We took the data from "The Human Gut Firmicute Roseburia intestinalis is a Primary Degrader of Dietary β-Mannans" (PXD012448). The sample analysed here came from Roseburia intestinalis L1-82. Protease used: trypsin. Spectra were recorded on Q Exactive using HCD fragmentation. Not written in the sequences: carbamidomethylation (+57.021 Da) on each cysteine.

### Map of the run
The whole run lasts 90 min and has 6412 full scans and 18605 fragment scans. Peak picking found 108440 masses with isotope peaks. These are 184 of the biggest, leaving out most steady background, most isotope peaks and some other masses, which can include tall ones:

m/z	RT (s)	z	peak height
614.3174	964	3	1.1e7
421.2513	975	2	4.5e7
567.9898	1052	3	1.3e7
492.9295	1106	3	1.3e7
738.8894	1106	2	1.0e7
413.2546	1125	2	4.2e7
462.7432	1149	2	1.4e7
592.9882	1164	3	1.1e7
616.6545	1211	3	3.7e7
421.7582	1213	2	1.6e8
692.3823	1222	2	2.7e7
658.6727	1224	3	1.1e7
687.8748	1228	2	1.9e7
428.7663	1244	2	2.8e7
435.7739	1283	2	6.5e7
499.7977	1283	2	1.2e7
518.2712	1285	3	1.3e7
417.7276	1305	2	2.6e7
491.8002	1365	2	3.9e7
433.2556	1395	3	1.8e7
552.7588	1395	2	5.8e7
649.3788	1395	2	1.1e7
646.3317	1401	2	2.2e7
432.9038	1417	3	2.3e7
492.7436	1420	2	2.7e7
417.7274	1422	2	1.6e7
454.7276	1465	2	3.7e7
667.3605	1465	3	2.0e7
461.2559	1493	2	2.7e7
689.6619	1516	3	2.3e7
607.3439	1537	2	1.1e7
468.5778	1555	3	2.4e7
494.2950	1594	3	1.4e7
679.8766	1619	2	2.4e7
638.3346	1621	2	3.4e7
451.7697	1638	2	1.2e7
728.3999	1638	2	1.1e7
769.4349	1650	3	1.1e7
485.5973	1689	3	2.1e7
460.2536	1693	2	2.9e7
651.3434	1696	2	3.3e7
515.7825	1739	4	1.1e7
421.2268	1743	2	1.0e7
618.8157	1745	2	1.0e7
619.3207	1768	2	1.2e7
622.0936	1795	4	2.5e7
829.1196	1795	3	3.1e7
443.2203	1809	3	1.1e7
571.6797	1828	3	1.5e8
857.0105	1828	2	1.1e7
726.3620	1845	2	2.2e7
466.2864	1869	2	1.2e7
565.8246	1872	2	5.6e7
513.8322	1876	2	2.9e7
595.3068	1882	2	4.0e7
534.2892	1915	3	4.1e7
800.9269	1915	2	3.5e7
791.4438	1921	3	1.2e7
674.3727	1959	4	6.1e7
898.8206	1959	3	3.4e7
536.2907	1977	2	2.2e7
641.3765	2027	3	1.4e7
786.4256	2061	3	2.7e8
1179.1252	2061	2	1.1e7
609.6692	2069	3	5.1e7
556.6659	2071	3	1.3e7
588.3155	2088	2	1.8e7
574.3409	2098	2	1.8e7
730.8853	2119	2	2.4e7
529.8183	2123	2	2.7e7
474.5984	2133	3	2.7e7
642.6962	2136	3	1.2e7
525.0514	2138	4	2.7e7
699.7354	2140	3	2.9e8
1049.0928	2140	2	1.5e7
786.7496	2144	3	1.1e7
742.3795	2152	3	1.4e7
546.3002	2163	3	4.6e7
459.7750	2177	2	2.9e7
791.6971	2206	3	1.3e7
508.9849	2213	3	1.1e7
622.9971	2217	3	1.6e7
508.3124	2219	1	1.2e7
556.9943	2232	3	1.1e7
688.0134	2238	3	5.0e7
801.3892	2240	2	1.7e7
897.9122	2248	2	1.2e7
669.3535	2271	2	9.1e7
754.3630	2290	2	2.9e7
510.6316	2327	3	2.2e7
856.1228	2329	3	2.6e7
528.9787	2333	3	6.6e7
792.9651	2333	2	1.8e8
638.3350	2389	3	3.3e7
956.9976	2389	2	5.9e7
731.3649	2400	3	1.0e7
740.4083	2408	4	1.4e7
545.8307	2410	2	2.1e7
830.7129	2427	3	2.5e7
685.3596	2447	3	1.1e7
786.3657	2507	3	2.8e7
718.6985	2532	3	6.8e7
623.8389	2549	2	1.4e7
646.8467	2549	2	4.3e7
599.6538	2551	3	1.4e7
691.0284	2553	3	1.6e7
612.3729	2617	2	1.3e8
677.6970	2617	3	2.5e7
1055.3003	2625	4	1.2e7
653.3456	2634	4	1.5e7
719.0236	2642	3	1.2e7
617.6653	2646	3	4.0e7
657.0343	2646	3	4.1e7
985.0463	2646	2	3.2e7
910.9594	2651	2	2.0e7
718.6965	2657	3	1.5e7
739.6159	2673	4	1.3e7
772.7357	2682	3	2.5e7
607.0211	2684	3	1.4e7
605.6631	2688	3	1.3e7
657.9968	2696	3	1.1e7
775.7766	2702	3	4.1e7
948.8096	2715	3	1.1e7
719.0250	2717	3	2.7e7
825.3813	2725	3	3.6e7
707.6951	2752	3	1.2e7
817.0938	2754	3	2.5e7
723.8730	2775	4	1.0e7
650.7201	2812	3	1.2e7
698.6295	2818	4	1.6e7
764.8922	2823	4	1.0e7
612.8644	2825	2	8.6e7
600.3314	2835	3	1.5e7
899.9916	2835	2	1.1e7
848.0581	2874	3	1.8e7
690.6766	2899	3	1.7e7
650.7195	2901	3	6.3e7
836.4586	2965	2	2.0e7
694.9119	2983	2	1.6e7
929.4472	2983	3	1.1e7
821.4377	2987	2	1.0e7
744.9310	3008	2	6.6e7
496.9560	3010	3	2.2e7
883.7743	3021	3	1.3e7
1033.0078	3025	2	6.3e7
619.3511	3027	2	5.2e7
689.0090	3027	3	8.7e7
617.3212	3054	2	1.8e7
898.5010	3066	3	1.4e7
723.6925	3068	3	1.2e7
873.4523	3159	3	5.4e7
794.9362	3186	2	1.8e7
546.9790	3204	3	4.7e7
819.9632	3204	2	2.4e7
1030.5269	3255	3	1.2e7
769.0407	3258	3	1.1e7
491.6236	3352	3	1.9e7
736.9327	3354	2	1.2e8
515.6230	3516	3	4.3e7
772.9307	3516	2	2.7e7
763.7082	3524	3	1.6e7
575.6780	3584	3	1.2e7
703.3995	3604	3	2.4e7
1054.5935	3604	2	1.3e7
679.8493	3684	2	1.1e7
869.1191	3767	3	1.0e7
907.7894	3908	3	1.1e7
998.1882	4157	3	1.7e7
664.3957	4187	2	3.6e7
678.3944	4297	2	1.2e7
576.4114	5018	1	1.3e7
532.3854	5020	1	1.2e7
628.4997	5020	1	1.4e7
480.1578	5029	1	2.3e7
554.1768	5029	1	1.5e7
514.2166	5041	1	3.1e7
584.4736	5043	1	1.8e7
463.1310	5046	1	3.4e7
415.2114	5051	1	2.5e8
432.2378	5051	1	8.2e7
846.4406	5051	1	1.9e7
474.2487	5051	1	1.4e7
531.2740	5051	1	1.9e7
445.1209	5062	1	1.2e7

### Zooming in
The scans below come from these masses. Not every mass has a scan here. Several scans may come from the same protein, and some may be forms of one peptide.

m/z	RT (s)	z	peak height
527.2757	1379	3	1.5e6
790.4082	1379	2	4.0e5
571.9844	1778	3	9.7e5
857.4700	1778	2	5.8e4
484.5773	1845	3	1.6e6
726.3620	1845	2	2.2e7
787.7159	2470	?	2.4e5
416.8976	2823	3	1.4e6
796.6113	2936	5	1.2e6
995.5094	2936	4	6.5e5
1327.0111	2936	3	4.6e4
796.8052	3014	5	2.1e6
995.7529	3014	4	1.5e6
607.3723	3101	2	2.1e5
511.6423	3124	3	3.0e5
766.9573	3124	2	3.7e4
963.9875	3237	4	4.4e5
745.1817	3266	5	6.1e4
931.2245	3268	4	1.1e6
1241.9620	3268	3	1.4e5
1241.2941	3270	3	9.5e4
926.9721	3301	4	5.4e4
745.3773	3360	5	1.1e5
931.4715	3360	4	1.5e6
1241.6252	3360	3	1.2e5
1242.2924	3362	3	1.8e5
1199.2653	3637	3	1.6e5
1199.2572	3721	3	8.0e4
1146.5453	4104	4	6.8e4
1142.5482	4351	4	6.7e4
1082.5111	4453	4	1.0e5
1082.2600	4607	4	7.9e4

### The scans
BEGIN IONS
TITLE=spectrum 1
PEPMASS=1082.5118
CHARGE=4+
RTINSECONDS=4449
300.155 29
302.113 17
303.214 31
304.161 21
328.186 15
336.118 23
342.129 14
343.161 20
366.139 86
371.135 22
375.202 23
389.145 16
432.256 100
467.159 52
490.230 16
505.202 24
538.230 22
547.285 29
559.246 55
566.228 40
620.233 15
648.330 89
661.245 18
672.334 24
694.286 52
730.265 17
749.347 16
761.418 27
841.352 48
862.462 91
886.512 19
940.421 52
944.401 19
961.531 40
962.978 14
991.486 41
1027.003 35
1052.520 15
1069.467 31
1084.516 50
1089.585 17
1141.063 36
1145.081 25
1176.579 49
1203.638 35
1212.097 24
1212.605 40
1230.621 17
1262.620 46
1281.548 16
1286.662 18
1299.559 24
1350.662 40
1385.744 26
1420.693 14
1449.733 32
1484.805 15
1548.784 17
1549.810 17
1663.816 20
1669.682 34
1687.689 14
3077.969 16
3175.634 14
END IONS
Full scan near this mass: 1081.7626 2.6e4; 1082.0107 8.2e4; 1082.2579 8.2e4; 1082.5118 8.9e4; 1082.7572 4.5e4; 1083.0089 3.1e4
Candidate: MGYDVQFVETEWDSITAALDAGNFDVVM[+15.9949]NQVTITDERK picked at isotope +3 (confidence 99%)
Fragment annotation: 303.214 y2 | 432.256 y3 | 547.285 y4 | 648.330 y5 | 761.418 y6 | 862.462 y7 | 961.531 y8 | 1089.585 y9 | 1203.638 y10 | 1350.662 y11 | 1449.733 y12 | 1663.816 y14 | 962.978 y16^2+ | 991.486 y17^2+ | 1027.003 y18^2+ | 1084.516 y19^2+ | 1141.063 y20^2+ | 1176.579 y21^2+ | 1212.097 y22^2+ | 1262.620 y23^2+ | 467.159 b4 | 566.228 b5 | 694.286 b6 | 841.352 b7 | 940.421 b8 | 1069.467 b9 | 1299.559 b11 | 1687.689 b14 | 1286.662 y11-CH4SO | 1385.744 y12-CH4SO | 1484.805 y13-CH4SO | 1052.520 y19-CH4SO^2+ | 1230.621 y23-CH4SO^2+ | 1281.548 b11-H2O | 1669.682 b14-H2O | 538.230 a5 | 300.155 int ALD | 302.113 int WD | 336.118 int GYD | 343.161 int DVQ | 371.135 int WDS-H2O | 375.202 int VQF | 389.145 int WDS | 490.230 int DVQF | 1212.605 y22^2+ M+1

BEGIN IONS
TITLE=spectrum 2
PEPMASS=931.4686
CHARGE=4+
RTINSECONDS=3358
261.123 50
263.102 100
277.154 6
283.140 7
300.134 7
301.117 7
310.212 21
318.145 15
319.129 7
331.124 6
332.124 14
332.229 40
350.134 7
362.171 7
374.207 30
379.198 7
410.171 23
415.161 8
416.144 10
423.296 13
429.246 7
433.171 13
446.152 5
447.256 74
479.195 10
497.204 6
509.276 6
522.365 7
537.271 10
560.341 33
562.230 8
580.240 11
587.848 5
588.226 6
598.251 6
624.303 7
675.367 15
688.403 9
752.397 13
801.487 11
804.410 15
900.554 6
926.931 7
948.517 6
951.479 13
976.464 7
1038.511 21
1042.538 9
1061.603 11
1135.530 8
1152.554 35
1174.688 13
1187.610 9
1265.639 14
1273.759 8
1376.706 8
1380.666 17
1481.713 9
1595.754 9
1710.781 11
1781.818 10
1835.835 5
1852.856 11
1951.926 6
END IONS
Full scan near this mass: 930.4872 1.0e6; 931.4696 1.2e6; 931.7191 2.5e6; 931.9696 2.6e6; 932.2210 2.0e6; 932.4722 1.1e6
Candidate: FDFSTPYIYSKPVLIVAADNTDINSFEDIN[+0.9840]GKK (confidence 99%)
Fragment annotation: 332.229 y3 | 447.256 y4 | 560.341 y5 | 675.367 y6 | 804.410 y7 | 951.479 y8 | 1038.511 y9 | 1152.554 y10 | 1265.639 y11 | 1380.666 y12 | 1481.713 y13 | 1595.754 y14 | 1710.781 y15 | 1781.818 y16 | 1852.856 y17 | 926.931 y17^2+ | 1951.926 y18 | 976.464 y18^2+ | 1187.610 y22^2+ | 1376.706 y25^2+ | 1042.538 y28^3+ | 263.102 b2 | 410.171 b3 | 497.204 b4 | 598.251 b5 | 429.246 y4-H2O | 1135.530 y10-NH3 | 1835.835 y17-NH3 | 479.195 b4-H2O | 580.240 b5-H2O | 261.123 int PY | 277.154 int YI | 301.117 int ADN | 310.212 int PVL | 331.124 int DNT | 332.124 int DFS-H2O | 350.134 int DFS | 362.171 int TPY | 374.207 int PYI | 379.198 int YSK | 423.296 int PVLI | 446.152 int DNTD | 522.365 int PVLIV | 537.271 int PYIY | 624.303 int PYIYS | 752.397 int PYIYSK

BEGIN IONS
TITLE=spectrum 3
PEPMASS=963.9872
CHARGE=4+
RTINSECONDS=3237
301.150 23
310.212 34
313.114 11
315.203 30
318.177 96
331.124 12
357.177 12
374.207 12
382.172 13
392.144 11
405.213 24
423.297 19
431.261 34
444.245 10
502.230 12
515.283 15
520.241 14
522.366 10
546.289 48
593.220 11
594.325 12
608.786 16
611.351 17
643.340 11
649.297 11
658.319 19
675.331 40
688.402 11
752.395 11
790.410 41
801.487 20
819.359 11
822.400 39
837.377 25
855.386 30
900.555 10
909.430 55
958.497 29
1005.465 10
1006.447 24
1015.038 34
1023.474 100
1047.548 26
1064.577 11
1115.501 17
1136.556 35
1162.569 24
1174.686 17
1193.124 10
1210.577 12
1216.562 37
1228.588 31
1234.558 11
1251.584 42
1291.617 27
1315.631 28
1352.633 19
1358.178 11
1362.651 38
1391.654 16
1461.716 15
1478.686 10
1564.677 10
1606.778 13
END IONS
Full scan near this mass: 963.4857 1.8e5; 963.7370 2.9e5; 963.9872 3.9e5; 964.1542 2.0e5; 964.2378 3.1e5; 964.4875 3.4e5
Candidate: EKFDFSTPYIYSKPVLIVAADNTDINSFEDINGK picked at isotope +2 (confidence 98%)
Fragment annotation: 318.177 y3 | 431.261 y4 | 546.289 y5 | 675.331 y6 | 822.400 y7 | 909.430 y8 | 1023.474 y9 | 1136.556 y10 | 1251.584 y11 | 1352.633 y12 | 405.213 b3 | 520.241 b4 | 855.386 b7 | 1115.501 b9 | 1228.588 b10 | 1391.654 b11 | 1478.686 b12 | 1606.778 b13 | 958.497 b16^2+ | 1015.038 b17^2+ | 1064.577 b18^2+ | 1193.124 b21^2+ | 1358.178 b24^2+ | 301.150 y3-NH3 | 1005.465 y9-H2O | 1006.447 y9-NH3 | 1234.558 y11-NH3 | 1564.677 y14-NH3 | 502.230 b4-H2O | 649.297 b5-H2O | 837.377 b7-H2O | 1210.577 b10-H2O | 310.212 int PVL | 313.114 int DNT-H2O | 331.124 int DNT | 357.177 int VAAD | 374.207 int PYI | 392.144 int FED | 423.297 int PVLI | 522.366 int PVLIV | 752.395 int PYIYSK

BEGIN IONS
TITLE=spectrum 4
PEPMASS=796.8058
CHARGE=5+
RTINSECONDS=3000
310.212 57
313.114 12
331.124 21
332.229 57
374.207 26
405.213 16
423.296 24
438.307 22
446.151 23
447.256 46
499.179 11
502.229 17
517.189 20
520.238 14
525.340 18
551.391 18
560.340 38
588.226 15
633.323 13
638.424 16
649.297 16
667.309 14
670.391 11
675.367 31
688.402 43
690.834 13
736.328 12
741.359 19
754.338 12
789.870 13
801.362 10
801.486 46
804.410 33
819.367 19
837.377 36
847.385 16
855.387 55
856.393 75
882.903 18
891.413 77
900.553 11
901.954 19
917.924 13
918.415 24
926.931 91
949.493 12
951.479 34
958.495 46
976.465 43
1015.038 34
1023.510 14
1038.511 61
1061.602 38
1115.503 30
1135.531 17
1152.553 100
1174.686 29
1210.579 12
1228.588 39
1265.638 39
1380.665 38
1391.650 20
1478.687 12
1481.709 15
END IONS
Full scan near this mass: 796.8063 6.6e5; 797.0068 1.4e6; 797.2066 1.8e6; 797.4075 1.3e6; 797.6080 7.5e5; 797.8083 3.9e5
Against scan 2, the neutral mass is about 257.15 Da heavier. Shared peaks include scan 2's y8, y9, y10, y11, y12, y13, y17^2+ and y18^2+. Shifted by that mass: that scan's b2 to 520.238 (b4 here), b3 to 667.309 (b5 here), b4 to 754.338 (b6 here), b5 to 855.387 (b7 here).
Candidate: EKFDFSTPYIYSKPVLIVAADNTDINSFEDIN[+0.9840]GKK (confidence 99%)
Fragment annotation: 332.229 y3 | 447.256 y4 | 560.340 y5 | 675.367 y6 | 804.410 y7 | 951.479 y8 | 1038.511 y9 | 1152.553 y10 | 1265.638 y11 | 633.323 y11^2+ | 1380.665 y12 | 690.834 y12^2+ | 1481.709 y13 | 741.359 y13^2+ | 891.413 y16^2+ | 926.931 y17^2+ | 976.465 y18^2+ | 405.213 b3 | 520.238 b4 | 667.309 b5 | 754.338 b6 | 855.387 b7 | 1115.503 b9 | 1228.588 b10 | 1391.650 b11 | 1478.687 b12 | 901.954 b15^2+ | 958.495 b16^2+ | 1015.038 b17^2+ | 1135.531 y10-NH3 | 789.870 y14-NH3^2+ | 847.385 y15-NH3^2+ | 882.903 y16-NH3^2+ | 917.924 y17-H2O^2+ | 918.415 y17-NH3^2+ | 502.229 b4-H2O | 649.297 b5-H2O | 736.328 b6-H2O | 837.377 b7-H2O | 1210.579 b10-H2O | 949.493 b16-H2O^2+ | 310.212 int PVL | 313.114 int DNT-H2O | 331.124 int DNT | 374.207 int PYI | 423.296 int PVLI | 438.307 int KPVL | 446.151 int DNTD

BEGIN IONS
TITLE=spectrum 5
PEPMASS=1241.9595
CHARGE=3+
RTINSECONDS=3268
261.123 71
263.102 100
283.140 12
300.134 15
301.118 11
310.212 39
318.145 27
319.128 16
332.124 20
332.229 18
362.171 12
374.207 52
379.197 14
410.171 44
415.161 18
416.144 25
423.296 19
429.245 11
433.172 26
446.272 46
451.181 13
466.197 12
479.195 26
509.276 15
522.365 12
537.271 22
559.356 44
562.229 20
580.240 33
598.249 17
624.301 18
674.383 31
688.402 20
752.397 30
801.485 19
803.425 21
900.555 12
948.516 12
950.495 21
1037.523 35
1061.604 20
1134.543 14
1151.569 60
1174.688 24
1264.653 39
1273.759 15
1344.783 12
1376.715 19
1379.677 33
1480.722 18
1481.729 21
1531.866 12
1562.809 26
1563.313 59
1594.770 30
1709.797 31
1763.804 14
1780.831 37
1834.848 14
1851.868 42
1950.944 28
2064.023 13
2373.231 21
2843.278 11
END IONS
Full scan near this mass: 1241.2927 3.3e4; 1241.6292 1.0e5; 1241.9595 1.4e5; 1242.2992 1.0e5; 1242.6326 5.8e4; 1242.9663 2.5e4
Candidate: FDFSTPYIYSKPVLIVAADNTDINSFEDINGKK picked at isotope +2 (confidence 99%)
Fragment annotation: 332.229 y3 | 446.272 y4 | 559.356 y5 | 674.383 y6 | 803.425 y7 | 950.495 y8 | 1037.523 y9 | 1151.569 y10 | 1264.653 y11 | 1379.677 y12 | 1480.722 y13 | 1594.770 y14 | 1709.797 y15 | 1780.831 y16 | 1851.868 y17 | 1950.944 y18 | 2064.023 y19 | 2373.231 y22 | 1562.809 y28^2+ | 263.102 b2 | 410.171 b3 | 598.249 b5 | 429.245 y4-NH3 | 1134.543 y10-NH3 | 1763.804 y16-NH3 | 1834.848 y17-NH3 | 479.195 b4-H2O | 580.240 b5-H2O | 261.123 int PY | 310.212 int PVL | 362.171 int TPY | 374.207 int PYI | 379.197 int YSK | 423.296 int PVLI | 451.181 int DFST | 522.365 int PVLIV | 537.271 int PYIY | 624.301 int PYIYS | 752.397 int PYIYSK | 1481.729 y13 M+1 | 1563.313 y28^2+ M+1

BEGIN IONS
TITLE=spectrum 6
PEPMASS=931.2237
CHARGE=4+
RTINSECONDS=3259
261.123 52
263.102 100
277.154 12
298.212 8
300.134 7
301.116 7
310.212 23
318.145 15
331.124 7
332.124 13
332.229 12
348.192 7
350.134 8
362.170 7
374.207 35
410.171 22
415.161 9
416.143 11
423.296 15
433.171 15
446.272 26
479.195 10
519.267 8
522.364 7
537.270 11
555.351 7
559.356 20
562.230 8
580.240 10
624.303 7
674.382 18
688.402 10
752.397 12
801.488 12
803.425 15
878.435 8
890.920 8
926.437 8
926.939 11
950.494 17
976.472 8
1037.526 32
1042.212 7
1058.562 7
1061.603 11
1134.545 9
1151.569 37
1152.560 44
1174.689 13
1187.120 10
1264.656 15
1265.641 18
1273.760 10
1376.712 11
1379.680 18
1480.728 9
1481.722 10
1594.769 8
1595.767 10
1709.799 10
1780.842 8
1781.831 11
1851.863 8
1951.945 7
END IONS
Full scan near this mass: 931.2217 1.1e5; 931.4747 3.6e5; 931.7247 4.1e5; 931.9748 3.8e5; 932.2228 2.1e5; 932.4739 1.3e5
Relative to scan 2, this peptide measures about 0.98 Da lighter. Shared peaks include scan 2's b2, b3 and y3. Shifted by that mass: scan 2's y4 to 446.272, y5 to 559.356, y6 to 674.382, y7 to 803.425, y8 to 950.494.
Candidate: FDFSTPYIYSKPVLIVAADNTDINSFEDINGKK (confidence 99%)
Fragment annotation: 332.229 y3 | 446.272 y4 | 559.356 y5 | 674.382 y6 | 803.425 y7 | 950.494 y8 | 1037.526 y9 | 519.267 y9^2+ | 1151.569 y10 | 1264.656 y11 | 1379.680 y12 | 1480.728 y13 | 1594.769 y14 | 1709.799 y15 | 1780.842 y16 | 890.920 y16^2+ | 1851.863 y17 | 926.437 y17^2+ | 1187.120 y22^2+ | 1042.212 y28^3+ | 263.102 b2 | 410.171 b3 | 1134.545 y10-NH3 | 479.195 b4-H2O | 580.240 b5-H2O | 261.123 int PY | 277.154 int YI | 301.116 int ADN | 310.212 int PVL | 331.124 int DNT | 332.124 int DFS-H2O | 350.134 int DFS | 362.170 int TPY | 374.207 int PYI | 423.296 int PVLI | 522.364 int PVLIV | 537.270 int PYIY | 624.303 int PYIYS | 752.397 int PYIYSK | 926.939 y17^2+ M+1 | 1481.722 y13 M+1 | 1595.767 y14 M+1 | 1781.831 y16 M+1

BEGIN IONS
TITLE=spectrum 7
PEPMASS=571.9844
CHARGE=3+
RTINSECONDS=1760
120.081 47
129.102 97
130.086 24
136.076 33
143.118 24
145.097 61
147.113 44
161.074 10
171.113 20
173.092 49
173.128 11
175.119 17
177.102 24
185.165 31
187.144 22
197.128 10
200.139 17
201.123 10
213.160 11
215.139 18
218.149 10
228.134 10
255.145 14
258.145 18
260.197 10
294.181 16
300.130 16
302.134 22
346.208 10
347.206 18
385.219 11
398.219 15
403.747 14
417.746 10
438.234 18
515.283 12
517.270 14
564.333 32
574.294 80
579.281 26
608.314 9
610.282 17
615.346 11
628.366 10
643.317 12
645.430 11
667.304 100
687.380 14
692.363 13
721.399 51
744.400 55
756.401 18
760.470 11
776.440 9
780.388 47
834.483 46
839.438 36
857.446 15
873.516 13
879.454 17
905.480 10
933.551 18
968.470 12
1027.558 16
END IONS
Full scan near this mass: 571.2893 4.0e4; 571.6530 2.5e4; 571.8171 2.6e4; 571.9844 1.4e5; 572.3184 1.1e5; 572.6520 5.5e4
Candidate: LFHTSGITLGLGGNAQK (confidence 99%)
Fragment annotation: 147.113 y1 | 346.208 y3 | 517.270 y5 | 574.294 y6 | 687.380 y7 | 744.400 y8 | 398.219 b3 | 643.317 b6 | 756.401 b7 | 857.446 b8 | 1027.558 b10 | 129.102 y1-H2O | 130.086 y1-NH3 | 258.145 y2-NH3 | 839.438 b8-H2O | 228.134 int GLG | 300.130 int GGNA | 120.081 F immonium
Apparently also in the isolation window: TAEFLGM[+15.9949]DLK [z=2] - 173.092 b2 | 260.197 y2 | 302.134 b3 | 579.281 y5 | 692.363 y6 | 968.470 y8

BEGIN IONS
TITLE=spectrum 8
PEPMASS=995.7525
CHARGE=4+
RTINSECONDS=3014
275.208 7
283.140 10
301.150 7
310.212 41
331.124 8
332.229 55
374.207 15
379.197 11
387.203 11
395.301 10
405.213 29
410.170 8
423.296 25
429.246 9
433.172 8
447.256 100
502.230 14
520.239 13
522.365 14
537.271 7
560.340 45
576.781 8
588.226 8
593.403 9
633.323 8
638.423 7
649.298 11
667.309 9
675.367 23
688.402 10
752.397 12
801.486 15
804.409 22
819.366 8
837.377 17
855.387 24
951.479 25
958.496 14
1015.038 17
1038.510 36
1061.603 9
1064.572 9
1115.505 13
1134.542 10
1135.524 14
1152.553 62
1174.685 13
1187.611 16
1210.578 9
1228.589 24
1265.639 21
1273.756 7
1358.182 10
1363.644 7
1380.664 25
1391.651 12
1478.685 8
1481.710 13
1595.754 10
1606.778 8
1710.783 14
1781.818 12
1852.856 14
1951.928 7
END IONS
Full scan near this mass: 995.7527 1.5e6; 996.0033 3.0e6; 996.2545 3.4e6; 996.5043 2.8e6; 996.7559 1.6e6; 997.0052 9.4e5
The same neutral mass as scan 4, at another charge and at about the same time. The peaks in common include scan 4's y7, y8, y9, y10, y11, y11^2+, y12 and y13.
Candidate: EKFDFSTPYIYSKPVLIVAADNTDINSFEDIN[+0.9840]GKK (confidence 98%)
Fragment annotation: 275.208 y2 | 332.229 y3 | 447.256 y4 | 560.340 y5 | 675.367 y6 | 804.409 y7 | 951.479 y8 | 1038.510 y9 | 1152.553 y10 | 576.781 y10^2+ | 1265.639 y11 | 633.323 y11^2+ | 1380.664 y12 | 1481.710 y13 | 1595.754 y14 | 1710.783 y15 | 1781.818 y16 | 1852.856 y17 | 1951.928 y18 | 1187.611 y22^2+ | 405.213 b3 | 520.239 b4 | 667.309 b5 | 855.387 b7 | 1115.505 b9 | 1228.589 b10 | 1391.651 b11 | 1478.685 b12 | 1606.778 b13 | 958.496 b16^2+ | 1015.038 b17^2+ | 1064.572 b18^2+ | 1358.182 b24^2+ | 429.246 y4-H2O | 1134.542 y10-H2O | 1135.524 y10-NH3 | 1363.644 y12-NH3 | 387.203 b3-H2O | 502.230 b4-H2O | 649.298 b5-H2O | 837.377 b7-H2O | 1210.578 b10-H2O | 301.150 int N[+0.9840]GK | 310.212 int PVL | 331.124 int DNT | 374.207 int PYI | 379.197 int YSK | 410.170 int FDF | 423.296 int PVLI | 522.365 int PVLIV | 537.271 int PYIY | 593.403 int PVLIVA | 752.397 int PYIYSK

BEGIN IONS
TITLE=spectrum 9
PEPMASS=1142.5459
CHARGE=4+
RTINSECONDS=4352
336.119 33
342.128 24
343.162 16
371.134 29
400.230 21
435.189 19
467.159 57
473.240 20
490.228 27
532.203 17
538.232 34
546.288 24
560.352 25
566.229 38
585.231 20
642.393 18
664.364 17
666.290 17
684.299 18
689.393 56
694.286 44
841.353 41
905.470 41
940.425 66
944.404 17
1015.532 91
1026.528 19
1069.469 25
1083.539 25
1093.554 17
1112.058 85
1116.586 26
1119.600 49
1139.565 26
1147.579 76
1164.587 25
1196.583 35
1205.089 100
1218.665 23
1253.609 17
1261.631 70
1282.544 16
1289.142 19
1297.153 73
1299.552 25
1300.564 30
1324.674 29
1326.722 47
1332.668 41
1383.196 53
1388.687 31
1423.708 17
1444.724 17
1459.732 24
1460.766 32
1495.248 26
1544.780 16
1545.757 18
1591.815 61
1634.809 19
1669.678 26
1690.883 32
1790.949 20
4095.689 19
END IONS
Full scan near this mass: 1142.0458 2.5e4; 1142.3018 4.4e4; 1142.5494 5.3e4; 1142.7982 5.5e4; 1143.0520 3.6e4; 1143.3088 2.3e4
Candidate: MGYDVQFVETEWDSITAALDAGNFDVVMNQVTITDERKEK picked at isotope +2 (confidence 99%)
Fragment annotation: 560.352 y4 | 689.393 y5 | 905.470 y7 | 1119.600 y9 | 1218.665 y10 | 1460.766 y12 | 1591.815 y13 | 1690.883 y14 | 1026.528 y17^2+ | 1083.539 y18^2+ | 1112.058 y19^2+ | 1147.579 y20^2+ | 1205.089 y21^2+ | 1261.631 y22^2+ | 1297.153 y23^2+ | 1332.668 y24^2+ | 1383.196 y25^2+ | 467.159 b4 | 566.229 b5 | 694.286 b6 | 841.353 b7 | 940.425 b8 | 1069.469 b9 | 1299.552 b11 | 1196.583 y21-NH3^2+ | 1282.544 b11-NH3 | 1669.678 b14-H2O | 538.232 a5 | 666.290 a6 | 336.119 int GYD | 343.162 int DVQ | 435.189 int GYDV | 490.228 int DVQF | 532.203 int TEWD | 1300.564 b11 M+1

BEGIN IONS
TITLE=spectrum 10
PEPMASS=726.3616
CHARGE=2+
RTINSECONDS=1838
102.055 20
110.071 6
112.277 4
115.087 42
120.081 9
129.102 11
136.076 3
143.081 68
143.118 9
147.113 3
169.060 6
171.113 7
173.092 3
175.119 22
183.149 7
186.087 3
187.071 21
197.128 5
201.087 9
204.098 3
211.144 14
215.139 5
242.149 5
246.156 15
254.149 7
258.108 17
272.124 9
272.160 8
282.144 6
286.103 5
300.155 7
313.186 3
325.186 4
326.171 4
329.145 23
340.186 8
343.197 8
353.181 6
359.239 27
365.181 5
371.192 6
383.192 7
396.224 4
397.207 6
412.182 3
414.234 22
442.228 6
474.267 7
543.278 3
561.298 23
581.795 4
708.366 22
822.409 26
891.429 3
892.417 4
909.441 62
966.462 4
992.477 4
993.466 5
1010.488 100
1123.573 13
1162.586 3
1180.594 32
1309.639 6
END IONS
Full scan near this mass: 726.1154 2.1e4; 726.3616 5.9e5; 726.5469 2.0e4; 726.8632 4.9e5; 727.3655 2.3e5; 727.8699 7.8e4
Candidate: AAEGLTSNFSDIAR (confidence 99%)
Fragment annotation: 175.119 y1 | 246.156 y2 | 359.239 y3 | 474.267 y4 | 561.298 y5 | 708.366 y6 | 822.409 y7 | 909.441 y8 | 1010.488 y9 | 1123.573 y10 | 1180.594 y11 | 1309.639 y12 | 143.081 b2 | 272.124 b3 | 329.145 b4 | 442.228 b5 | 543.278 b6 | 892.417 y8-NH3 | 992.477 y9-H2O | 993.466 y9-NH3 | 1162.586 y11-H2O | 581.795 y11-H2O^2+ | 115.087 a2 | 414.234 a5 | 143.118 int GL-CO | 169.060 int EG-H2O | 171.113 int GL | 173.092 int AE-CO | 187.071 int EG | 197.128 int LT-H2O | 201.087 int AE | 215.139 int LT | 254.149 int GLT-H2O | 258.108 int AEG | 272.160 int GLT | 282.144 int EGL-H2O | 300.155 int EGL | 371.192 int AEGL | 102.055 E immonium | 120.081 F immonium

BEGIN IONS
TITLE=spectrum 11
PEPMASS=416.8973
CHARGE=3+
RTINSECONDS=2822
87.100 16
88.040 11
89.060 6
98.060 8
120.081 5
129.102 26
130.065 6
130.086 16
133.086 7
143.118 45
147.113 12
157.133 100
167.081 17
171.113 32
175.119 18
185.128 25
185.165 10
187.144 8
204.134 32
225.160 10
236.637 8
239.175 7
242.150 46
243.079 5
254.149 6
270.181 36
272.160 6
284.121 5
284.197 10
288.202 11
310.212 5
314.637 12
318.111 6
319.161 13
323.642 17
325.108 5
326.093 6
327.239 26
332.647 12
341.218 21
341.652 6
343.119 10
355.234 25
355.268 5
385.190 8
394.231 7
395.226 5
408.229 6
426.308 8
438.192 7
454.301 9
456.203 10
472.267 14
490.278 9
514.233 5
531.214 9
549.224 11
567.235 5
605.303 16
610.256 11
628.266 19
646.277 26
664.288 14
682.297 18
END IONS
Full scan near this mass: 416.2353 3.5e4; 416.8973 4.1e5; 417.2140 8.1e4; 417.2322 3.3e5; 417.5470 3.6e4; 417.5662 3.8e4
Candidate: IVQALYDEIGK (confidence 30%); something else (confidence 70%)
Fragment annotation: 147.113 y1 | 204.134 y2 | 341.218 b3 | 129.102 y1-H2O | 130.086 y1-NH3 | 395.226 b4-NH3 | 185.165 a2 | 88.040 D immonium

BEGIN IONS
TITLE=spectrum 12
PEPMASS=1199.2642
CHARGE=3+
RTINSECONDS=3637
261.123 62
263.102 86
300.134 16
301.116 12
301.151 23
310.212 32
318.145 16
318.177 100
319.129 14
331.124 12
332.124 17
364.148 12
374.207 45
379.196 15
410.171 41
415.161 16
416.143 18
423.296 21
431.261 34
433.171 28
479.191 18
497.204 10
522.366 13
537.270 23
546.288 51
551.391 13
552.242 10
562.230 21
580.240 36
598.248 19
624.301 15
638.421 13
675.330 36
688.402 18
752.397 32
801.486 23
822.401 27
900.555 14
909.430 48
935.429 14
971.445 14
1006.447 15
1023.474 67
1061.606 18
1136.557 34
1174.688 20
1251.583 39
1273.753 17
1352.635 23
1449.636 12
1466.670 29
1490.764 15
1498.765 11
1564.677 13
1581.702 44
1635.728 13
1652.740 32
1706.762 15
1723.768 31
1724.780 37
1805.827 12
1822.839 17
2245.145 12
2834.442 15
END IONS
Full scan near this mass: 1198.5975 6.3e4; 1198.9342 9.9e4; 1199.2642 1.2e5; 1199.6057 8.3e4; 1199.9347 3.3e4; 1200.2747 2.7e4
Candidate: FDFSTPYIYSKPVLIVAADNTDINSFEDINGK picked at isotope +2 (confidence 99%)
Fragment annotation: 318.177 y3 | 431.261 y4 | 546.288 y5 | 675.330 y6 | 822.401 y7 | 909.430 y8 | 1023.474 y9 | 1136.557 y10 | 1251.583 y11 | 1352.635 y12 | 1466.670 y13 | 1581.702 y14 | 1652.740 y15 | 1723.768 y16 | 1822.839 y17 | 2245.145 y21 | 1498.765 y27^2+ | 263.102 b2 | 410.171 b3 | 497.204 b4 | 598.248 b5 | 971.445 b8 | 301.151 y3-NH3 | 1006.447 y9-NH3 | 1449.636 y13-NH3 | 1564.677 y14-NH3 | 1706.762 y16-NH3 | 1805.827 y17-NH3 | 479.191 b4-H2O | 580.240 b5-H2O | 261.123 int PY | 301.116 int ADN | 310.212 int PVL | 331.124 int DNT | 364.148 int SFE | 374.207 int PYI | 379.196 int YSK | 423.296 int PVLI | 522.366 int PVLIV | 537.270 int PYIY | 624.301 int PYIYS | 752.397 int PYIYSK | 1724.780 y16 M+1

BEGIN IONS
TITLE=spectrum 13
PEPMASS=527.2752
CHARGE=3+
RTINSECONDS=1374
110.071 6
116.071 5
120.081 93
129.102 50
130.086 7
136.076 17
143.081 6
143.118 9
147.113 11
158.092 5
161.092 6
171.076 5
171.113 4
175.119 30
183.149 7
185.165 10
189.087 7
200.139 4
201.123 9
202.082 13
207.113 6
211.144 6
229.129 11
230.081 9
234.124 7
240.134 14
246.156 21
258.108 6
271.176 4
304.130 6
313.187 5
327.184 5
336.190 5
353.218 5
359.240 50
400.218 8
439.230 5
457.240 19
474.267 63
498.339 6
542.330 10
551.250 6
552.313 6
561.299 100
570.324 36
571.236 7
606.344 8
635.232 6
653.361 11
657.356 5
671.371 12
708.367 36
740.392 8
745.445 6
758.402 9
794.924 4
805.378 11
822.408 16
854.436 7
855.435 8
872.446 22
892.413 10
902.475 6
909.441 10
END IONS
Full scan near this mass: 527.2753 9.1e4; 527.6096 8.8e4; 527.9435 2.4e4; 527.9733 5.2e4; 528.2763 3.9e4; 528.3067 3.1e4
Compared with scan 10, this peptide measures about 128.10 Da heavier. The peaks in common include scan 10's y1, y2, y3, y4, y5, y6, y7 and y8. Shifted by that mass: scan 10's b2 to 271.176 (b3 here), b3 to 400.218 (b4 here), b4 to 457.240 (b5 here), b5 to 570.324 (b6 here), b6 to 671.371 (b7 here).
Candidate: KAAEGLTSNFSDIAR (confidence 99%)
Fragment annotation: 175.119 y1 | 246.156 y2 | 359.240 y3 | 474.267 y4 | 561.299 y5 | 708.367 y6 | 822.408 y7 | 909.441 y8 | 200.139 b2 | 271.176 b3 | 400.218 b4 | 457.240 b5 | 570.324 b6 | 671.371 b7 | 336.190 b7^2+ | 758.402 b8 | 872.446 b9 | 158.092 y1-NH3 | 229.129 y2-NH3 | 805.378 y7-NH3 | 892.413 y8-NH3 | 439.230 b5-H2O | 552.313 b6-H2O | 653.361 b7-H2O | 327.184 b7-H2O^2+ | 740.392 b8-H2O | 854.436 b9-H2O | 542.330 a6 | 143.081 int AA | 143.118 int GL-CO | 161.092 int TS-CO | 171.076 int TS-H2O | 171.113 int GL | 189.087 int TS | 202.082 int SN | 258.108 int AEG | 120.081 F immonium

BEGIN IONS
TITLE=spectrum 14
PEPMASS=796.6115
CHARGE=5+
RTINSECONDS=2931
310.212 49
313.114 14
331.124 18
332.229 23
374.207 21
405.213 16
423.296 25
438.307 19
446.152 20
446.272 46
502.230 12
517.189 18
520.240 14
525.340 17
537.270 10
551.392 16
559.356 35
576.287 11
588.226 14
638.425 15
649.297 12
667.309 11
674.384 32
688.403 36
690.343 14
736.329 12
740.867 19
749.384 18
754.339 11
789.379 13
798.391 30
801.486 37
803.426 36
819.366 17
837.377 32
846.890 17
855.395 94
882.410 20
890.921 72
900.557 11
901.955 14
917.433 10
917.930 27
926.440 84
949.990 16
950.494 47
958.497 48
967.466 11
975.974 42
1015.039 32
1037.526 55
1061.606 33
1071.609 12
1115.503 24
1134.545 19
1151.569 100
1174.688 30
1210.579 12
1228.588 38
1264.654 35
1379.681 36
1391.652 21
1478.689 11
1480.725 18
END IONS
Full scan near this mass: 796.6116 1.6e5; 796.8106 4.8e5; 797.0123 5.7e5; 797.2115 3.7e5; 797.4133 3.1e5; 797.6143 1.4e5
Compared with scan 8, the neutral mass is about 0.96 Da lighter. Recurring here: scan 8's b7, b9, b10, b11, b12, b16^2+, b17^2+ and y3. Moved by the same mass, divided by the ion's charge: that scan's y10 to 1151.569, y10^2+ to 576.287, y11 to 1264.654, y12 to 1379.681, y13 to 1480.725.
Candidate: EKFDFSTPYIYSKPVLIVAADNTDINSFEDINGKK (confidence 99%)
Fragment annotation: 332.229 y3 | 446.272 y4 | 559.356 y5 | 674.384 y6 | 803.426 y7 | 950.494 y8 | 1037.526 y9 | 1151.569 y10 | 576.287 y10^2+ | 1264.654 y11 | 1379.681 y12 | 690.343 y12^2+ | 1480.725 y13 | 740.867 y13^2+ | 890.921 y16^2+ | 926.440 y17^2+ | 975.974 y18^2+ | 405.213 b3 | 520.240 b4 | 667.309 b5 | 754.339 b6 | 855.395 b7 | 1115.503 b9 | 1228.588 b10 | 1391.652 b11 | 1478.689 b12 | 901.955 b15^2+ | 958.497 b16^2+ | 1015.039 b17^2+ | 1134.545 y10-NH3 | 789.379 y14-NH3^2+ | 846.890 y15-NH3^2+ | 882.410 y16-NH3^2+ | 917.433 y17-H2O^2+ | 917.930 y17-NH3^2+ | 967.466 y18-NH3^2+ | 502.230 b4-H2O | 649.297 b5-H2O | 736.329 b6-H2O | 837.377 b7-H2O | 1210.579 b10-H2O | 949.990 b16-NH3^2+ | 310.212 int PVL | 313.114 int DNT-H2O | 331.124 int DNT | 374.207 int PYI | 423.296 int PVLI | 438.307 int KPVL | 446.152 int DNTD | 537.270 int PYIY

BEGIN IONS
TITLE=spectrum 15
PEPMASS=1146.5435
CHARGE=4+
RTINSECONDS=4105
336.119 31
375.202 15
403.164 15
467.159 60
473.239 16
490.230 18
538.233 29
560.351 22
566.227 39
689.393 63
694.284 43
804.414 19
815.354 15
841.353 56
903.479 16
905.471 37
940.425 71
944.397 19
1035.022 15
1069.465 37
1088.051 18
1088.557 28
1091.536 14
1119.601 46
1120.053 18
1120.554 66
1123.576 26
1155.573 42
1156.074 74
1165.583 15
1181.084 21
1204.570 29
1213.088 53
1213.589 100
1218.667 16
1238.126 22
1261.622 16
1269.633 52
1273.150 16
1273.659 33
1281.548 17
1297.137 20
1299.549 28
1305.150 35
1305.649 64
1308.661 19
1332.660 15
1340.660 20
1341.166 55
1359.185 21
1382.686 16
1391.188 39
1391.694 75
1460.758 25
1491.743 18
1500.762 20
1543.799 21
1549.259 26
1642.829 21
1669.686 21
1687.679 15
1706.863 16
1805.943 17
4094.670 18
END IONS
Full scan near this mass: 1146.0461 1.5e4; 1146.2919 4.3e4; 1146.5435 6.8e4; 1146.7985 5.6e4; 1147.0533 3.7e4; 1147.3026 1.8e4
Candidate: MGYDVQFVETEWDSITAALDAGNFDVVM[+15.9949]NQVTITDERKEK picked at isotope +2 (confidence 99%)
Fragment annotation: 560.351 y4 | 689.393 y5 | 804.414 y6 | 905.471 y7 | 1119.601 y9 | 1218.667 y10 | 1460.758 y12 | 1706.863 y14 | 1805.943 y15 | 903.479 y15^2+ | 1091.536 y18^2+ | 1120.053 y19^2+ | 1155.573 y20^2+ | 1213.088 y21^2+ | 1269.633 y22^2+ | 1305.150 y23^2+ | 1340.660 y24^2+ | 1391.188 y25^2+ | 467.159 b4 | 566.227 b5 | 694.284 b6 | 841.353 b7 | 940.425 b8 | 1069.465 b9 | 1299.549 b11 | 1687.679 b14 | 1543.799 y13-CH4SO | 1088.051 y19-CH4SO^2+ | 1123.576 y20-CH4SO^2+ | 1181.084 y21-CH4SO^2+ | 1204.570 y21-NH3^2+ | 1273.150 y23-CH4SO^2+ | 1308.661 y24-CH4SO^2+ | 1359.185 y25-CH4SO^2+ | 1382.686 y25-NH3^2+ | 1281.548 b11-H2O | 1669.686 b14-H2O | 538.233 a5 | 336.119 int GYD | 375.202 int VQF | 490.230 int DVQF | 1088.557 y19-CH4SO^2+ M+1 | 1120.554 y19^2+ M+1 | 1156.074 y20^2+ M+1 | 1213.589 y21^2+ M+1 | 1273.659 y23-CH4SO^2+ M+1 | 1305.649 y23^2+ M+1 | 1341.166 y24^2+ M+1 | 1391.694 y25^2+ M+1

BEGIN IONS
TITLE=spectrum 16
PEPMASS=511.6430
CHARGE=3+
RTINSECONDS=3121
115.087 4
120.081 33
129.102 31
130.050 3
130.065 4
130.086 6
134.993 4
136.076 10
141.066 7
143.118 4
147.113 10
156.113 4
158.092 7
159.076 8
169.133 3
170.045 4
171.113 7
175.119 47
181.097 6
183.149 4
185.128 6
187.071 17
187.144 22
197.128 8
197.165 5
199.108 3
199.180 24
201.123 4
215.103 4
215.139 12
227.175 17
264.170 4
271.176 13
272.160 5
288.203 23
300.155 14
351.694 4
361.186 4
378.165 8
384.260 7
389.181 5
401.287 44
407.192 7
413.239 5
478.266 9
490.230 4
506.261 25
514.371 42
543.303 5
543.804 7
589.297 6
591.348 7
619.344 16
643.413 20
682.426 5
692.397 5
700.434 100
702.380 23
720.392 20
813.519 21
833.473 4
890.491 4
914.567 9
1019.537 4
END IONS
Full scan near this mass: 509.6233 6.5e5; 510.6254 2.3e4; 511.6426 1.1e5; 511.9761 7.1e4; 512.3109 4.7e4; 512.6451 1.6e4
Candidate: KYDVITLGEILLR (confidence 99%)
Fragment annotation: 175.119 y1 | 288.203 y2 | 401.287 y3 | 514.371 y4 | 643.413 y5 | 700.434 y6 | 813.519 y7 | 914.567 y8 | 407.192 b3 | 506.261 b4 | 619.344 b5 | 720.392 b6 | 833.473 b7 | 890.491 b8 | 1019.537 b9 | 158.092 y1-NH3 | 271.176 y2-NH3 | 384.260 y3-NH3 | 682.426 y6-H2O | 389.181 b3-H2O | 702.380 b6-H2O | 351.694 b6-H2O^2+ | 264.170 a2 | 478.266 a4 | 591.348 a5 | 692.397 a6 | 143.118 int LG-CO | 159.076 int GE-CO | 171.113 int LG | 187.071 int GE | 187.144 int IT-CO | 197.128 int IT-H2O | 199.180 int IL-CO | 215.103 int DV | 215.139 int IT | 227.175 int IL | 272.160 int TLG | 300.155 int LGE | 378.165 int YDV | 413.239 int LGEI | 136.076 Y immonium

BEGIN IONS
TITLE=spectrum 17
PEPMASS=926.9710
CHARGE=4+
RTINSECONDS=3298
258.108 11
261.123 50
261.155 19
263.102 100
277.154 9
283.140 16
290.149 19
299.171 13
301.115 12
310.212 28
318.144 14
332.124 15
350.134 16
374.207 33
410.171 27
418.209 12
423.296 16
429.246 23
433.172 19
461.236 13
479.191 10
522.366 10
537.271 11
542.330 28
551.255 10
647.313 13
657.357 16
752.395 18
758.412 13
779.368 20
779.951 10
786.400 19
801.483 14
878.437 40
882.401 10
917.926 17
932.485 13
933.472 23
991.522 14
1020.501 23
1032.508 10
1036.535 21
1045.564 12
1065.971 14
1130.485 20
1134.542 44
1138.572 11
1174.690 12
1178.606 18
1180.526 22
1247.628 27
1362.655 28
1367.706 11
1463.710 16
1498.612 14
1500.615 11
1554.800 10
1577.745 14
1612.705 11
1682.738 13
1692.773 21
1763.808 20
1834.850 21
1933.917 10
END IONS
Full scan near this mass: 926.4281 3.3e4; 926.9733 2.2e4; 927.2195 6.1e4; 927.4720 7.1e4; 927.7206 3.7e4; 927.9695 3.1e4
Candidate: no peptide assigned

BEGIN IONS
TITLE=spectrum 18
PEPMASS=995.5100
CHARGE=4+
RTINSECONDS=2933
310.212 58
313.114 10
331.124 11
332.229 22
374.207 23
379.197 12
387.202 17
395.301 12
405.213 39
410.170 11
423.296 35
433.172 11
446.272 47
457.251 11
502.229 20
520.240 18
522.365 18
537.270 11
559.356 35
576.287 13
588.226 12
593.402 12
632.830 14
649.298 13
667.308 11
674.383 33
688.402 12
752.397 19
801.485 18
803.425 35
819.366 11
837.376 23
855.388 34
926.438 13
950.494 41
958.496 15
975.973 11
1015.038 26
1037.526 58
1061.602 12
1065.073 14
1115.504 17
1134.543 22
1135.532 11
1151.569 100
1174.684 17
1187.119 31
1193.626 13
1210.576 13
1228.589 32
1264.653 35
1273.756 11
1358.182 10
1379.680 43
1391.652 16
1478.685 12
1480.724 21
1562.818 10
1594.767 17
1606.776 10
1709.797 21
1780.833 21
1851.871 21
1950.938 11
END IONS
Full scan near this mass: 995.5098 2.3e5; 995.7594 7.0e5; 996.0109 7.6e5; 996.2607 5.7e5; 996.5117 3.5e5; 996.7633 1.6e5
Same neutral mass as scan 14, in a different charge state and at about the same time. The peaks in common include that scan's y9, y10, y10^2+, y11, y12, y13, y17^2+ and y18^2+.
Candidate: EKFDFSTPYIYSKPVLIVAADNTDINSFEDINGKK (confidence 99%)
Fragment annotation: 332.229 y3 | 446.272 y4 | 559.356 y5 | 674.383 y6 | 803.425 y7 | 950.494 y8 | 1037.526 y9 | 1151.569 y10 | 576.287 y10^2+ | 1264.653 y11 | 632.830 y11^2+ | 1379.680 y12 | 1480.724 y13 | 1594.767 y14 | 1709.797 y15 | 1780.833 y16 | 1851.871 y17 | 926.438 y17^2+ | 1950.938 y18 | 975.973 y18^2+ | 1187.119 y22^2+ | 1562.818 y28^2+ | 405.213 b3 | 520.240 b4 | 667.308 b5 | 855.388 b7 | 1115.504 b9 | 1228.589 b10 | 1391.652 b11 | 1478.685 b12 | 1606.776 b13 | 958.496 b16^2+ | 1015.038 b17^2+ | 1358.182 b24^2+ | 1134.543 y10-NH3 | 387.202 b3-H2O | 502.229 b4-H2O | 649.298 b5-H2O | 837.376 b7-H2O | 1210.576 b10-H2O | 310.212 int PVL | 313.114 int DNT-H2O | 331.124 int DNT | 374.207 int PYI | 379.197 int YSK | 410.170 int FDF | 423.296 int PVLI | 522.365 int PVLIV | 537.270 int PYIY | 593.402 int PVLIVA | 752.397 int PYIYSK

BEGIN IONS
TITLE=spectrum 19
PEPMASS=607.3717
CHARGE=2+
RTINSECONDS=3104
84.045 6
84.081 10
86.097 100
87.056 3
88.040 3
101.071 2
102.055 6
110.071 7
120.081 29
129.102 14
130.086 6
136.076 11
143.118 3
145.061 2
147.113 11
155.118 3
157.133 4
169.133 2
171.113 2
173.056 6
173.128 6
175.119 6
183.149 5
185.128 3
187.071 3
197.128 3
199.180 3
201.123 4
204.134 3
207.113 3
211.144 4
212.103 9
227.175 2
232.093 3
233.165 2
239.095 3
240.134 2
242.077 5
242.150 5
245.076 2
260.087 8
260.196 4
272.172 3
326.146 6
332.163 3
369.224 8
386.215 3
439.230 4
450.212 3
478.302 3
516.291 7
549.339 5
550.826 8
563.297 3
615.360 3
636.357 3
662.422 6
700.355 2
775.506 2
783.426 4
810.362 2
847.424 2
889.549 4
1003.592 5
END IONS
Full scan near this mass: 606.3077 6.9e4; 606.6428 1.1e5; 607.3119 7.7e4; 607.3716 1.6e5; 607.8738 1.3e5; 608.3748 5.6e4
Candidate: IPNNLLAAFIK (confidence 99%)
Fragment annotation: 147.113 y1 | 260.196 y2 | 478.302 y4 | 549.339 y5 | 662.422 y6 | 775.506 y7 | 889.549 y8 | 1003.592 y9 | 550.826 y10^2+ | 211.144 b2 | 439.230 b4 | 129.102 y1-H2O | 130.086 y1-NH3 | 183.149 a2 | 157.133 int LA-CO | 185.128 int LA | 199.180 int LL-CO | 212.103 int PN | 227.175 int LL | 326.146 int PNN | 84.081 K-NH3 immonium | 86.097 L/I immonium | 87.056 N immonium | 120.081 F immonium
Apparently also in the isolation window: DGSIGAIADGIFHIGM[+15.9949]AR [z=3] - 173.056 b2 | 175.119 y1 | 260.087 b3 | 450.212 y4 | 563.297 y5 | 700.355 y6 | 847.424 y7

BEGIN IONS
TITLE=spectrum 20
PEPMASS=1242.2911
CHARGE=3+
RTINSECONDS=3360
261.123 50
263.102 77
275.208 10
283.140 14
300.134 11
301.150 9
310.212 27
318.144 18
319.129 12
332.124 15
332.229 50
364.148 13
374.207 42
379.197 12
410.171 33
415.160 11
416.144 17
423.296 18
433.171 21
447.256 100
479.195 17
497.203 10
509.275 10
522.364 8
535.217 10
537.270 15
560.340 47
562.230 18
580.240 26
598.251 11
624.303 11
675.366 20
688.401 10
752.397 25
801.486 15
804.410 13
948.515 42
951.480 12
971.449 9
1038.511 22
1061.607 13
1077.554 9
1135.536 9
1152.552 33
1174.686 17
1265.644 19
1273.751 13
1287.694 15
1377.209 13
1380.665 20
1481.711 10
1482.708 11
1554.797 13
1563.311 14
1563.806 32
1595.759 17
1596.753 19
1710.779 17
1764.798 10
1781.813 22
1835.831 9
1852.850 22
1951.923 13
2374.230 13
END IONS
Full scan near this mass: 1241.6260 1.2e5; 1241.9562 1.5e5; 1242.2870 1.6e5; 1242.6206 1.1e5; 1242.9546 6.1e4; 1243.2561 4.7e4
Candidate: FDFSTPYIYSKPVLIVAADNTDINSFEDIN[+0.9840]GKK picked at isotope +2 (confidence 90%)
Fragment annotation: 275.208 y2 | 332.229 y3 | 447.256 y4 | 560.340 y5 | 675.366 y6 | 804.410 y7 | 951.480 y8 | 1038.511 y9 | 1152.552 y10 | 1265.644 y11 | 1380.665 y12 | 1481.711 y13 | 1595.759 y14 | 1710.779 y15 | 1781.813 y16 | 1852.850 y17 | 1951.923 y18 | 2374.230 y22 | 1563.311 y28^2+ | 263.102 b2 | 410.171 b3 | 497.203 b4 | 598.251 b5 | 971.449 b8 | 1135.536 y10-NH3 | 1764.798 y16-NH3 | 1835.831 y17-NH3 | 1554.797 y28-NH3^2+ | 479.195 b4-H2O | 580.240 b5-H2O | 261.123 int PY | 301.150 int N[+0.9840]GK | 310.212 int PVL | 364.148 int SFE | 374.207 int PYI | 379.197 int YSK | 423.296 int PVLI | 522.364 int PVLIV | 537.270 int PYIY | 624.303 int PYIYS | 752.397 int PYIYSK | 1482.708 y13 M+1 | 1563.806 y28^2+ M+1 | 1596.753 y14 M+1

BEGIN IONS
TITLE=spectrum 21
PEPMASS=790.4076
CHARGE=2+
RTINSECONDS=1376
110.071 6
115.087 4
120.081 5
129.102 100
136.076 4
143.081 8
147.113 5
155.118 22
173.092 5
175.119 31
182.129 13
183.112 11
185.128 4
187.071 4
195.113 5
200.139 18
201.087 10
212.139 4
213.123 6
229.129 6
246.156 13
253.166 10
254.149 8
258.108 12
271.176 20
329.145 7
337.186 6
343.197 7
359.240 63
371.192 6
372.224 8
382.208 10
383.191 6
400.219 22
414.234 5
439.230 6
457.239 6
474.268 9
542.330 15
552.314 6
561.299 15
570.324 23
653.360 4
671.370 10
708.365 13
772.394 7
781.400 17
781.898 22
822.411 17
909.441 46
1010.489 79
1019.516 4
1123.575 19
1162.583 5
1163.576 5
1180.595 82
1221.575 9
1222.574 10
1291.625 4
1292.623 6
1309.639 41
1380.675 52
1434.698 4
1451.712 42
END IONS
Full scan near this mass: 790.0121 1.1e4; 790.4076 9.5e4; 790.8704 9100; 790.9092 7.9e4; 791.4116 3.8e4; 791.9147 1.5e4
Same neutral mass as scan 13, in a different charge state and at about the same time. Shared peaks include that scan's y1, y2, y3, y4, y5, y6, y7 and y8.
Candidate: KAAEGLTSNFSDIAR (confidence 99%)
Fragment annotation: 175.119 y1 | 246.156 y2 | 359.240 y3 | 474.268 y4 | 561.299 y5 | 708.365 y6 | 822.411 y7 | 909.441 y8 | 1010.489 y9 | 1123.575 y10 | 1180.595 y11 | 1309.639 y12 | 1380.675 y13 | 1451.712 y14 | 200.139 b2 | 271.176 b3 | 400.219 b4 | 457.239 b5 | 570.324 b6 | 671.370 b7 | 1019.516 b10 | 1221.575 b12 | 229.129 y2-NH3 | 1162.583 y11-H2O | 1163.576 y11-NH3 | 1291.625 y12-H2O | 1434.698 y14-NH3 | 182.129 b2-H2O | 183.112 b2-NH3 | 253.166 b3-H2O | 254.149 b3-NH3 | 382.208 b4-H2O | 383.191 b4-NH3 | 439.230 b5-H2O | 552.314 b6-H2O | 653.360 b7-H2O | 371.192 b8-NH3^2+ | 372.224 a4 | 542.330 a6 | 781.400 precursor-H2O^2+ | 781.898 precursor-NH3^2+ | 115.087 int AA-CO | 143.081 int AA | 173.092 int AE-CO | 185.128 int IA | 187.071 int EG | 201.087 int AE | 258.108 int AEG | 329.145 int AAEG | 120.081 F immonium | 1222.574 b12 M+1 | 1292.623 y12-H2O M+1

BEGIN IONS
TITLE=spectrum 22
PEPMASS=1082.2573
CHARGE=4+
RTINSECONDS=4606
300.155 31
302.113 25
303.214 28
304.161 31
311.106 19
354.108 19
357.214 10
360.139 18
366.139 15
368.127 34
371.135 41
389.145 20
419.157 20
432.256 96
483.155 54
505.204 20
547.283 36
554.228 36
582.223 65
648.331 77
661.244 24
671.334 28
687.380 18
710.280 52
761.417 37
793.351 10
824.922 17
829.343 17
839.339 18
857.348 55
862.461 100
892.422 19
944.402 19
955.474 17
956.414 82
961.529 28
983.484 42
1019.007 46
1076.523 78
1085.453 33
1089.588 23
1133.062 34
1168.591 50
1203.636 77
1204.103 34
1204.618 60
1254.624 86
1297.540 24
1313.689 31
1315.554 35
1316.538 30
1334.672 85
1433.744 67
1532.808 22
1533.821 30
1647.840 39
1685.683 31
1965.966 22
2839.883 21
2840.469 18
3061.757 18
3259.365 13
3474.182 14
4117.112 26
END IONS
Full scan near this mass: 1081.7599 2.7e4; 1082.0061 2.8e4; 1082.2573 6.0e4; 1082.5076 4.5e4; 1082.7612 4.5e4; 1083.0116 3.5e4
Candidate: M[+15.9949]GYDVQFVETEWDSITAALDAGNFDVVMNQVTITDERK picked at isotope +2 (confidence 99%)
Fragment annotation: 303.214 y2 | 432.256 y3 | 547.283 y4 | 648.331 y5 | 761.417 y6 | 862.461 y7 | 961.529 y8 | 1089.588 y9 | 1203.636 y10 | 1334.672 y11 | 1433.744 y12 | 1532.808 y13 | 1647.840 y14 | 1965.966 y17 | 983.484 y17^2+ | 1019.007 y18^2+ | 1076.523 y19^2+ | 1133.062 y20^2+ | 1168.591 y21^2+ | 1204.103 y22^2+ | 1254.624 y23^2+ | 368.127 b3 | 483.155 b4 | 582.223 b5 | 710.280 b6 | 857.348 b7 | 956.414 b8 | 1085.453 b9 | 1315.554 b11 | 419.157 b4-CH4SO | 793.351 b7-CH4SO | 839.339 b7-H2O | 892.422 b8-CH4SO | 1297.540 b11-H2O | 1685.683 b14-H2O | 554.228 a5 | 300.155 int ALD | 302.113 int WD | 357.214 int ITAA | 360.139 int ETE | 371.135 int WDS-H2O | 389.145 int WDS | 1533.821 y13 M+1

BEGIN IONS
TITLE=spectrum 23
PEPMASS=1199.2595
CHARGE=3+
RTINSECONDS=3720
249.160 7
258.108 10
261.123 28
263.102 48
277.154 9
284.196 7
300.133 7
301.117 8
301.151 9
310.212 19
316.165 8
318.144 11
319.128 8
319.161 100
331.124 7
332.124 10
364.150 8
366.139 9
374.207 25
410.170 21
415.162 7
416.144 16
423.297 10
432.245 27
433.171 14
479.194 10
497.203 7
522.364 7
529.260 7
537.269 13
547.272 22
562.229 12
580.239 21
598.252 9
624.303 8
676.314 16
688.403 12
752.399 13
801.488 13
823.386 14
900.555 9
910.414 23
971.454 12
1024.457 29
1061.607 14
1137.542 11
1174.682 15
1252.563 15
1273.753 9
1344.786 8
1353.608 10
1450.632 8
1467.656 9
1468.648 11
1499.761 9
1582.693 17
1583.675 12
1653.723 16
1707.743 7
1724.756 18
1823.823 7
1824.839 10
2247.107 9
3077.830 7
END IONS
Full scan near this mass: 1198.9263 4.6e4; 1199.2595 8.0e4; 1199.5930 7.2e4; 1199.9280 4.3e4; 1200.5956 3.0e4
Candidate: FDFSTPYIYSKPVLIVAADNTDINSFEDIN[+0.9840]GK picked at isotope +1 (confidence 90%)
Fragment annotation: 319.161 y3 | 432.245 y4 | 547.272 y5 | 676.314 y6 | 823.386 y7 | 910.414 y8 | 1024.457 y9 | 1137.542 y10 | 1252.563 y11 | 1353.608 y12 | 1467.656 y13 | 1582.693 y14 | 1653.723 y15 | 1724.756 y16 | 1823.823 y17 | 263.102 b2 | 410.170 b3 | 497.203 b4 | 598.252 b5 | 971.454 b8 | 301.151 y3-H2O | 529.260 y5-H2O | 1450.632 y13-NH3 | 1707.743 y16-NH3 | 479.194 b4-H2O | 580.239 b5-H2O | 249.160 int YI-CO | 258.108 int AAD | 261.123 int PY | 277.154 int YI | 284.196 int IVA | 310.212 int PVL | 331.124 int DNT | 364.150 int SFE | 374.207 int PYI | 423.297 int PVLI | 522.364 int PVLIV | 537.269 int PYIY | 624.303 int PYIYS | 752.399 int PYIYSK | 1468.648 y13 M+1 | 1824.839 y17 M+1

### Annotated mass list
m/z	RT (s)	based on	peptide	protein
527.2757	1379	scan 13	KAAEGLTSNFSDIAR	ABC transporter, substrate-binding protein, family 3 (C7GCP2)
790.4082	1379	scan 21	KAAEGLTSNFSDIAR	ABC transporter, substrate-binding protein, family 3 (C7GCP2)
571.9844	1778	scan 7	LFHTSGITLGLGGNAQK	2-dehydro-3-deoxygluconokinase (C7G722)
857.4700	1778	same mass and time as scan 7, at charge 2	LFHTSGITLGLGGNAQK	2-dehydro-3-deoxygluconokinase (C7G722)
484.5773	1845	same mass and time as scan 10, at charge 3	AAEGLTSNFSDIAR	ABC transporter, substrate-binding protein, family 3 (C7GCP2)
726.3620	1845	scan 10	AAEGLTSNFSDIAR	ABC transporter, substrate-binding protein, family 3 (C7GCP2)
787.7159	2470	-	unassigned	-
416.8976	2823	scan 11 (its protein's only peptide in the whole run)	IVQALYDEIGK (only a guess)	DUF2399 domain-containing protein (A0A414T0Y6), if the peptide is right (rests on one peptide)
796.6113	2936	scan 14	EKFDFSTPYIYSKPVLIVAADNTDINSFEDINGKK	ABC transporter, substrate-binding protein, family 3 (C7GCP2)
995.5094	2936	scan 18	EKFDFSTPYIYSKPVLIVAADNTDINSFEDINGKK	ABC transporter, substrate-binding protein, family 3 (C7GCP2)
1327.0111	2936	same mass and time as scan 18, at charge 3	EKFDFSTPYIYSKPVLIVAADNTDINSFEDINGKK	ABC transporter, substrate-binding protein, family 3 (C7GCP2)
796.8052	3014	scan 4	EKFDFSTPYIYSKPVLIVAADNTDINSFEDIN[+0.9840]GKK	ABC transporter, substrate-binding protein, family 3 (C7GCP2)
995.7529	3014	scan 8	EKFDFSTPYIYSKPVLIVAADNTDINSFEDIN[+0.9840]GKK	ABC transporter, substrate-binding protein, family 3 (C7GCP2)
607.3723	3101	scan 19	IPNNLLAAFIK	2-dehydro-3-deoxygluconokinase (C7G722)
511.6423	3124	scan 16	KYDVITLGEILLR	2-dehydro-3-deoxygluconokinase (C7G722)
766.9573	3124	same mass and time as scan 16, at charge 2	KYDVITLGEILLR	2-dehydro-3-deoxygluconokinase (C7G722)
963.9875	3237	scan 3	EKFDFSTPYIYSKPVLIVAADNTDINSFEDINGK picked at isotope +2	ABC transporter, substrate-binding protein, family 3 (C7GCP2)
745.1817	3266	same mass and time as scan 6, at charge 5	FDFSTPYIYSKPVLIVAADNTDINSFEDINGKK	ABC transporter, substrate-binding protein, family 3 (C7GCP2)
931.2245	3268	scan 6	FDFSTPYIYSKPVLIVAADNTDINSFEDINGKK	ABC transporter, substrate-binding protein, family 3 (C7GCP2)
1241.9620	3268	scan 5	FDFSTPYIYSKPVLIVAADNTDINSFEDINGKK picked at isotope +2	ABC transporter, substrate-binding protein, family 3 (C7GCP2)
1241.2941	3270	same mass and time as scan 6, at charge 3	FDFSTPYIYSKPVLIVAADNTDINSFEDINGKK	ABC transporter, substrate-binding protein, family 3 (C7GCP2)
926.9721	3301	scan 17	unassigned	-
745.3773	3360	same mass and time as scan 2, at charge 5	FDFSTPYIYSKPVLIVAADNTDINSFEDIN[+0.9840]GKK	ABC transporter, substrate-binding protein, family 3 (C7GCP2)
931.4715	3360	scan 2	FDFSTPYIYSKPVLIVAADNTDINSFEDIN[+0.9840]GKK	ABC transporter, substrate-binding protein, family 3 (C7GCP2)
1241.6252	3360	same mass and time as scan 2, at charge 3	FDFSTPYIYSKPVLIVAADNTDINSFEDIN[+0.9840]GKK	ABC transporter, substrate-binding protein, family 3 (C7GCP2)
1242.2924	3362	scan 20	FDFSTPYIYSKPVLIVAADNTDINSFEDIN[+0.9840]GKK picked at isotope +2	ABC transporter, substrate-binding protein, family 3 (C7GCP2)
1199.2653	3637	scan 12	FDFSTPYIYSKPVLIVAADNTDINSFEDINGK picked at isotope +2	ABC transporter, substrate-binding protein, family 3 (C7GCP2)
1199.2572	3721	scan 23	FDFSTPYIYSKPVLIVAADNTDINSFEDIN[+0.9840]GK picked at isotope +1	ABC transporter, substrate-binding protein, family 3 (C7GCP2)
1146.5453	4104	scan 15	MGYDVQFVETEWDSITAALDAGNFDVVM[+15.9949]NQVTITDERKEK picked at isotope +2	ABC transporter, substrate-binding protein, family 3 (C7GCP2)
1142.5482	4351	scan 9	MGYDVQFVETEWDSITAALDAGNFDVVMNQVTITDERKEK picked at isotope +2	ABC transporter, substrate-binding protein, family 3 (C7GCP2)
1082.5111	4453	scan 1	MGYDVQFVETEWDSITAALDAGNFDVVM[+15.9949]NQVTITDERK picked at isotope +3	ABC transporter, substrate-binding protein, family 3 (C7GCP2)
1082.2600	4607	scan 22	M[+15.9949]GYDVQFVETEWDSITAALDAGNFDVVMNQVTITDERK picked at isotope +2	ABC transporter, substrate-binding protein, family 3 (C7GCP2)

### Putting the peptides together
- Scans 1, 2, 3, 4, 5, 6, 8, 9, 10, 12, 13, 14, 15, 18, 20, 21, 22 and 23: 8 peptides of ABC transporter, substrate-binding protein, family 3 (RIL182_00217, C7GCP2). These scans cover residues 96-182 of its 284 residues.
- Scans 7, 16 and 19: 3 peptides of 2-dehydro-3-deoxygluconokinase (kdgK_2, C7G722). These scans cover residues 4-16, 59-69 and 135-151 of its 339 residues.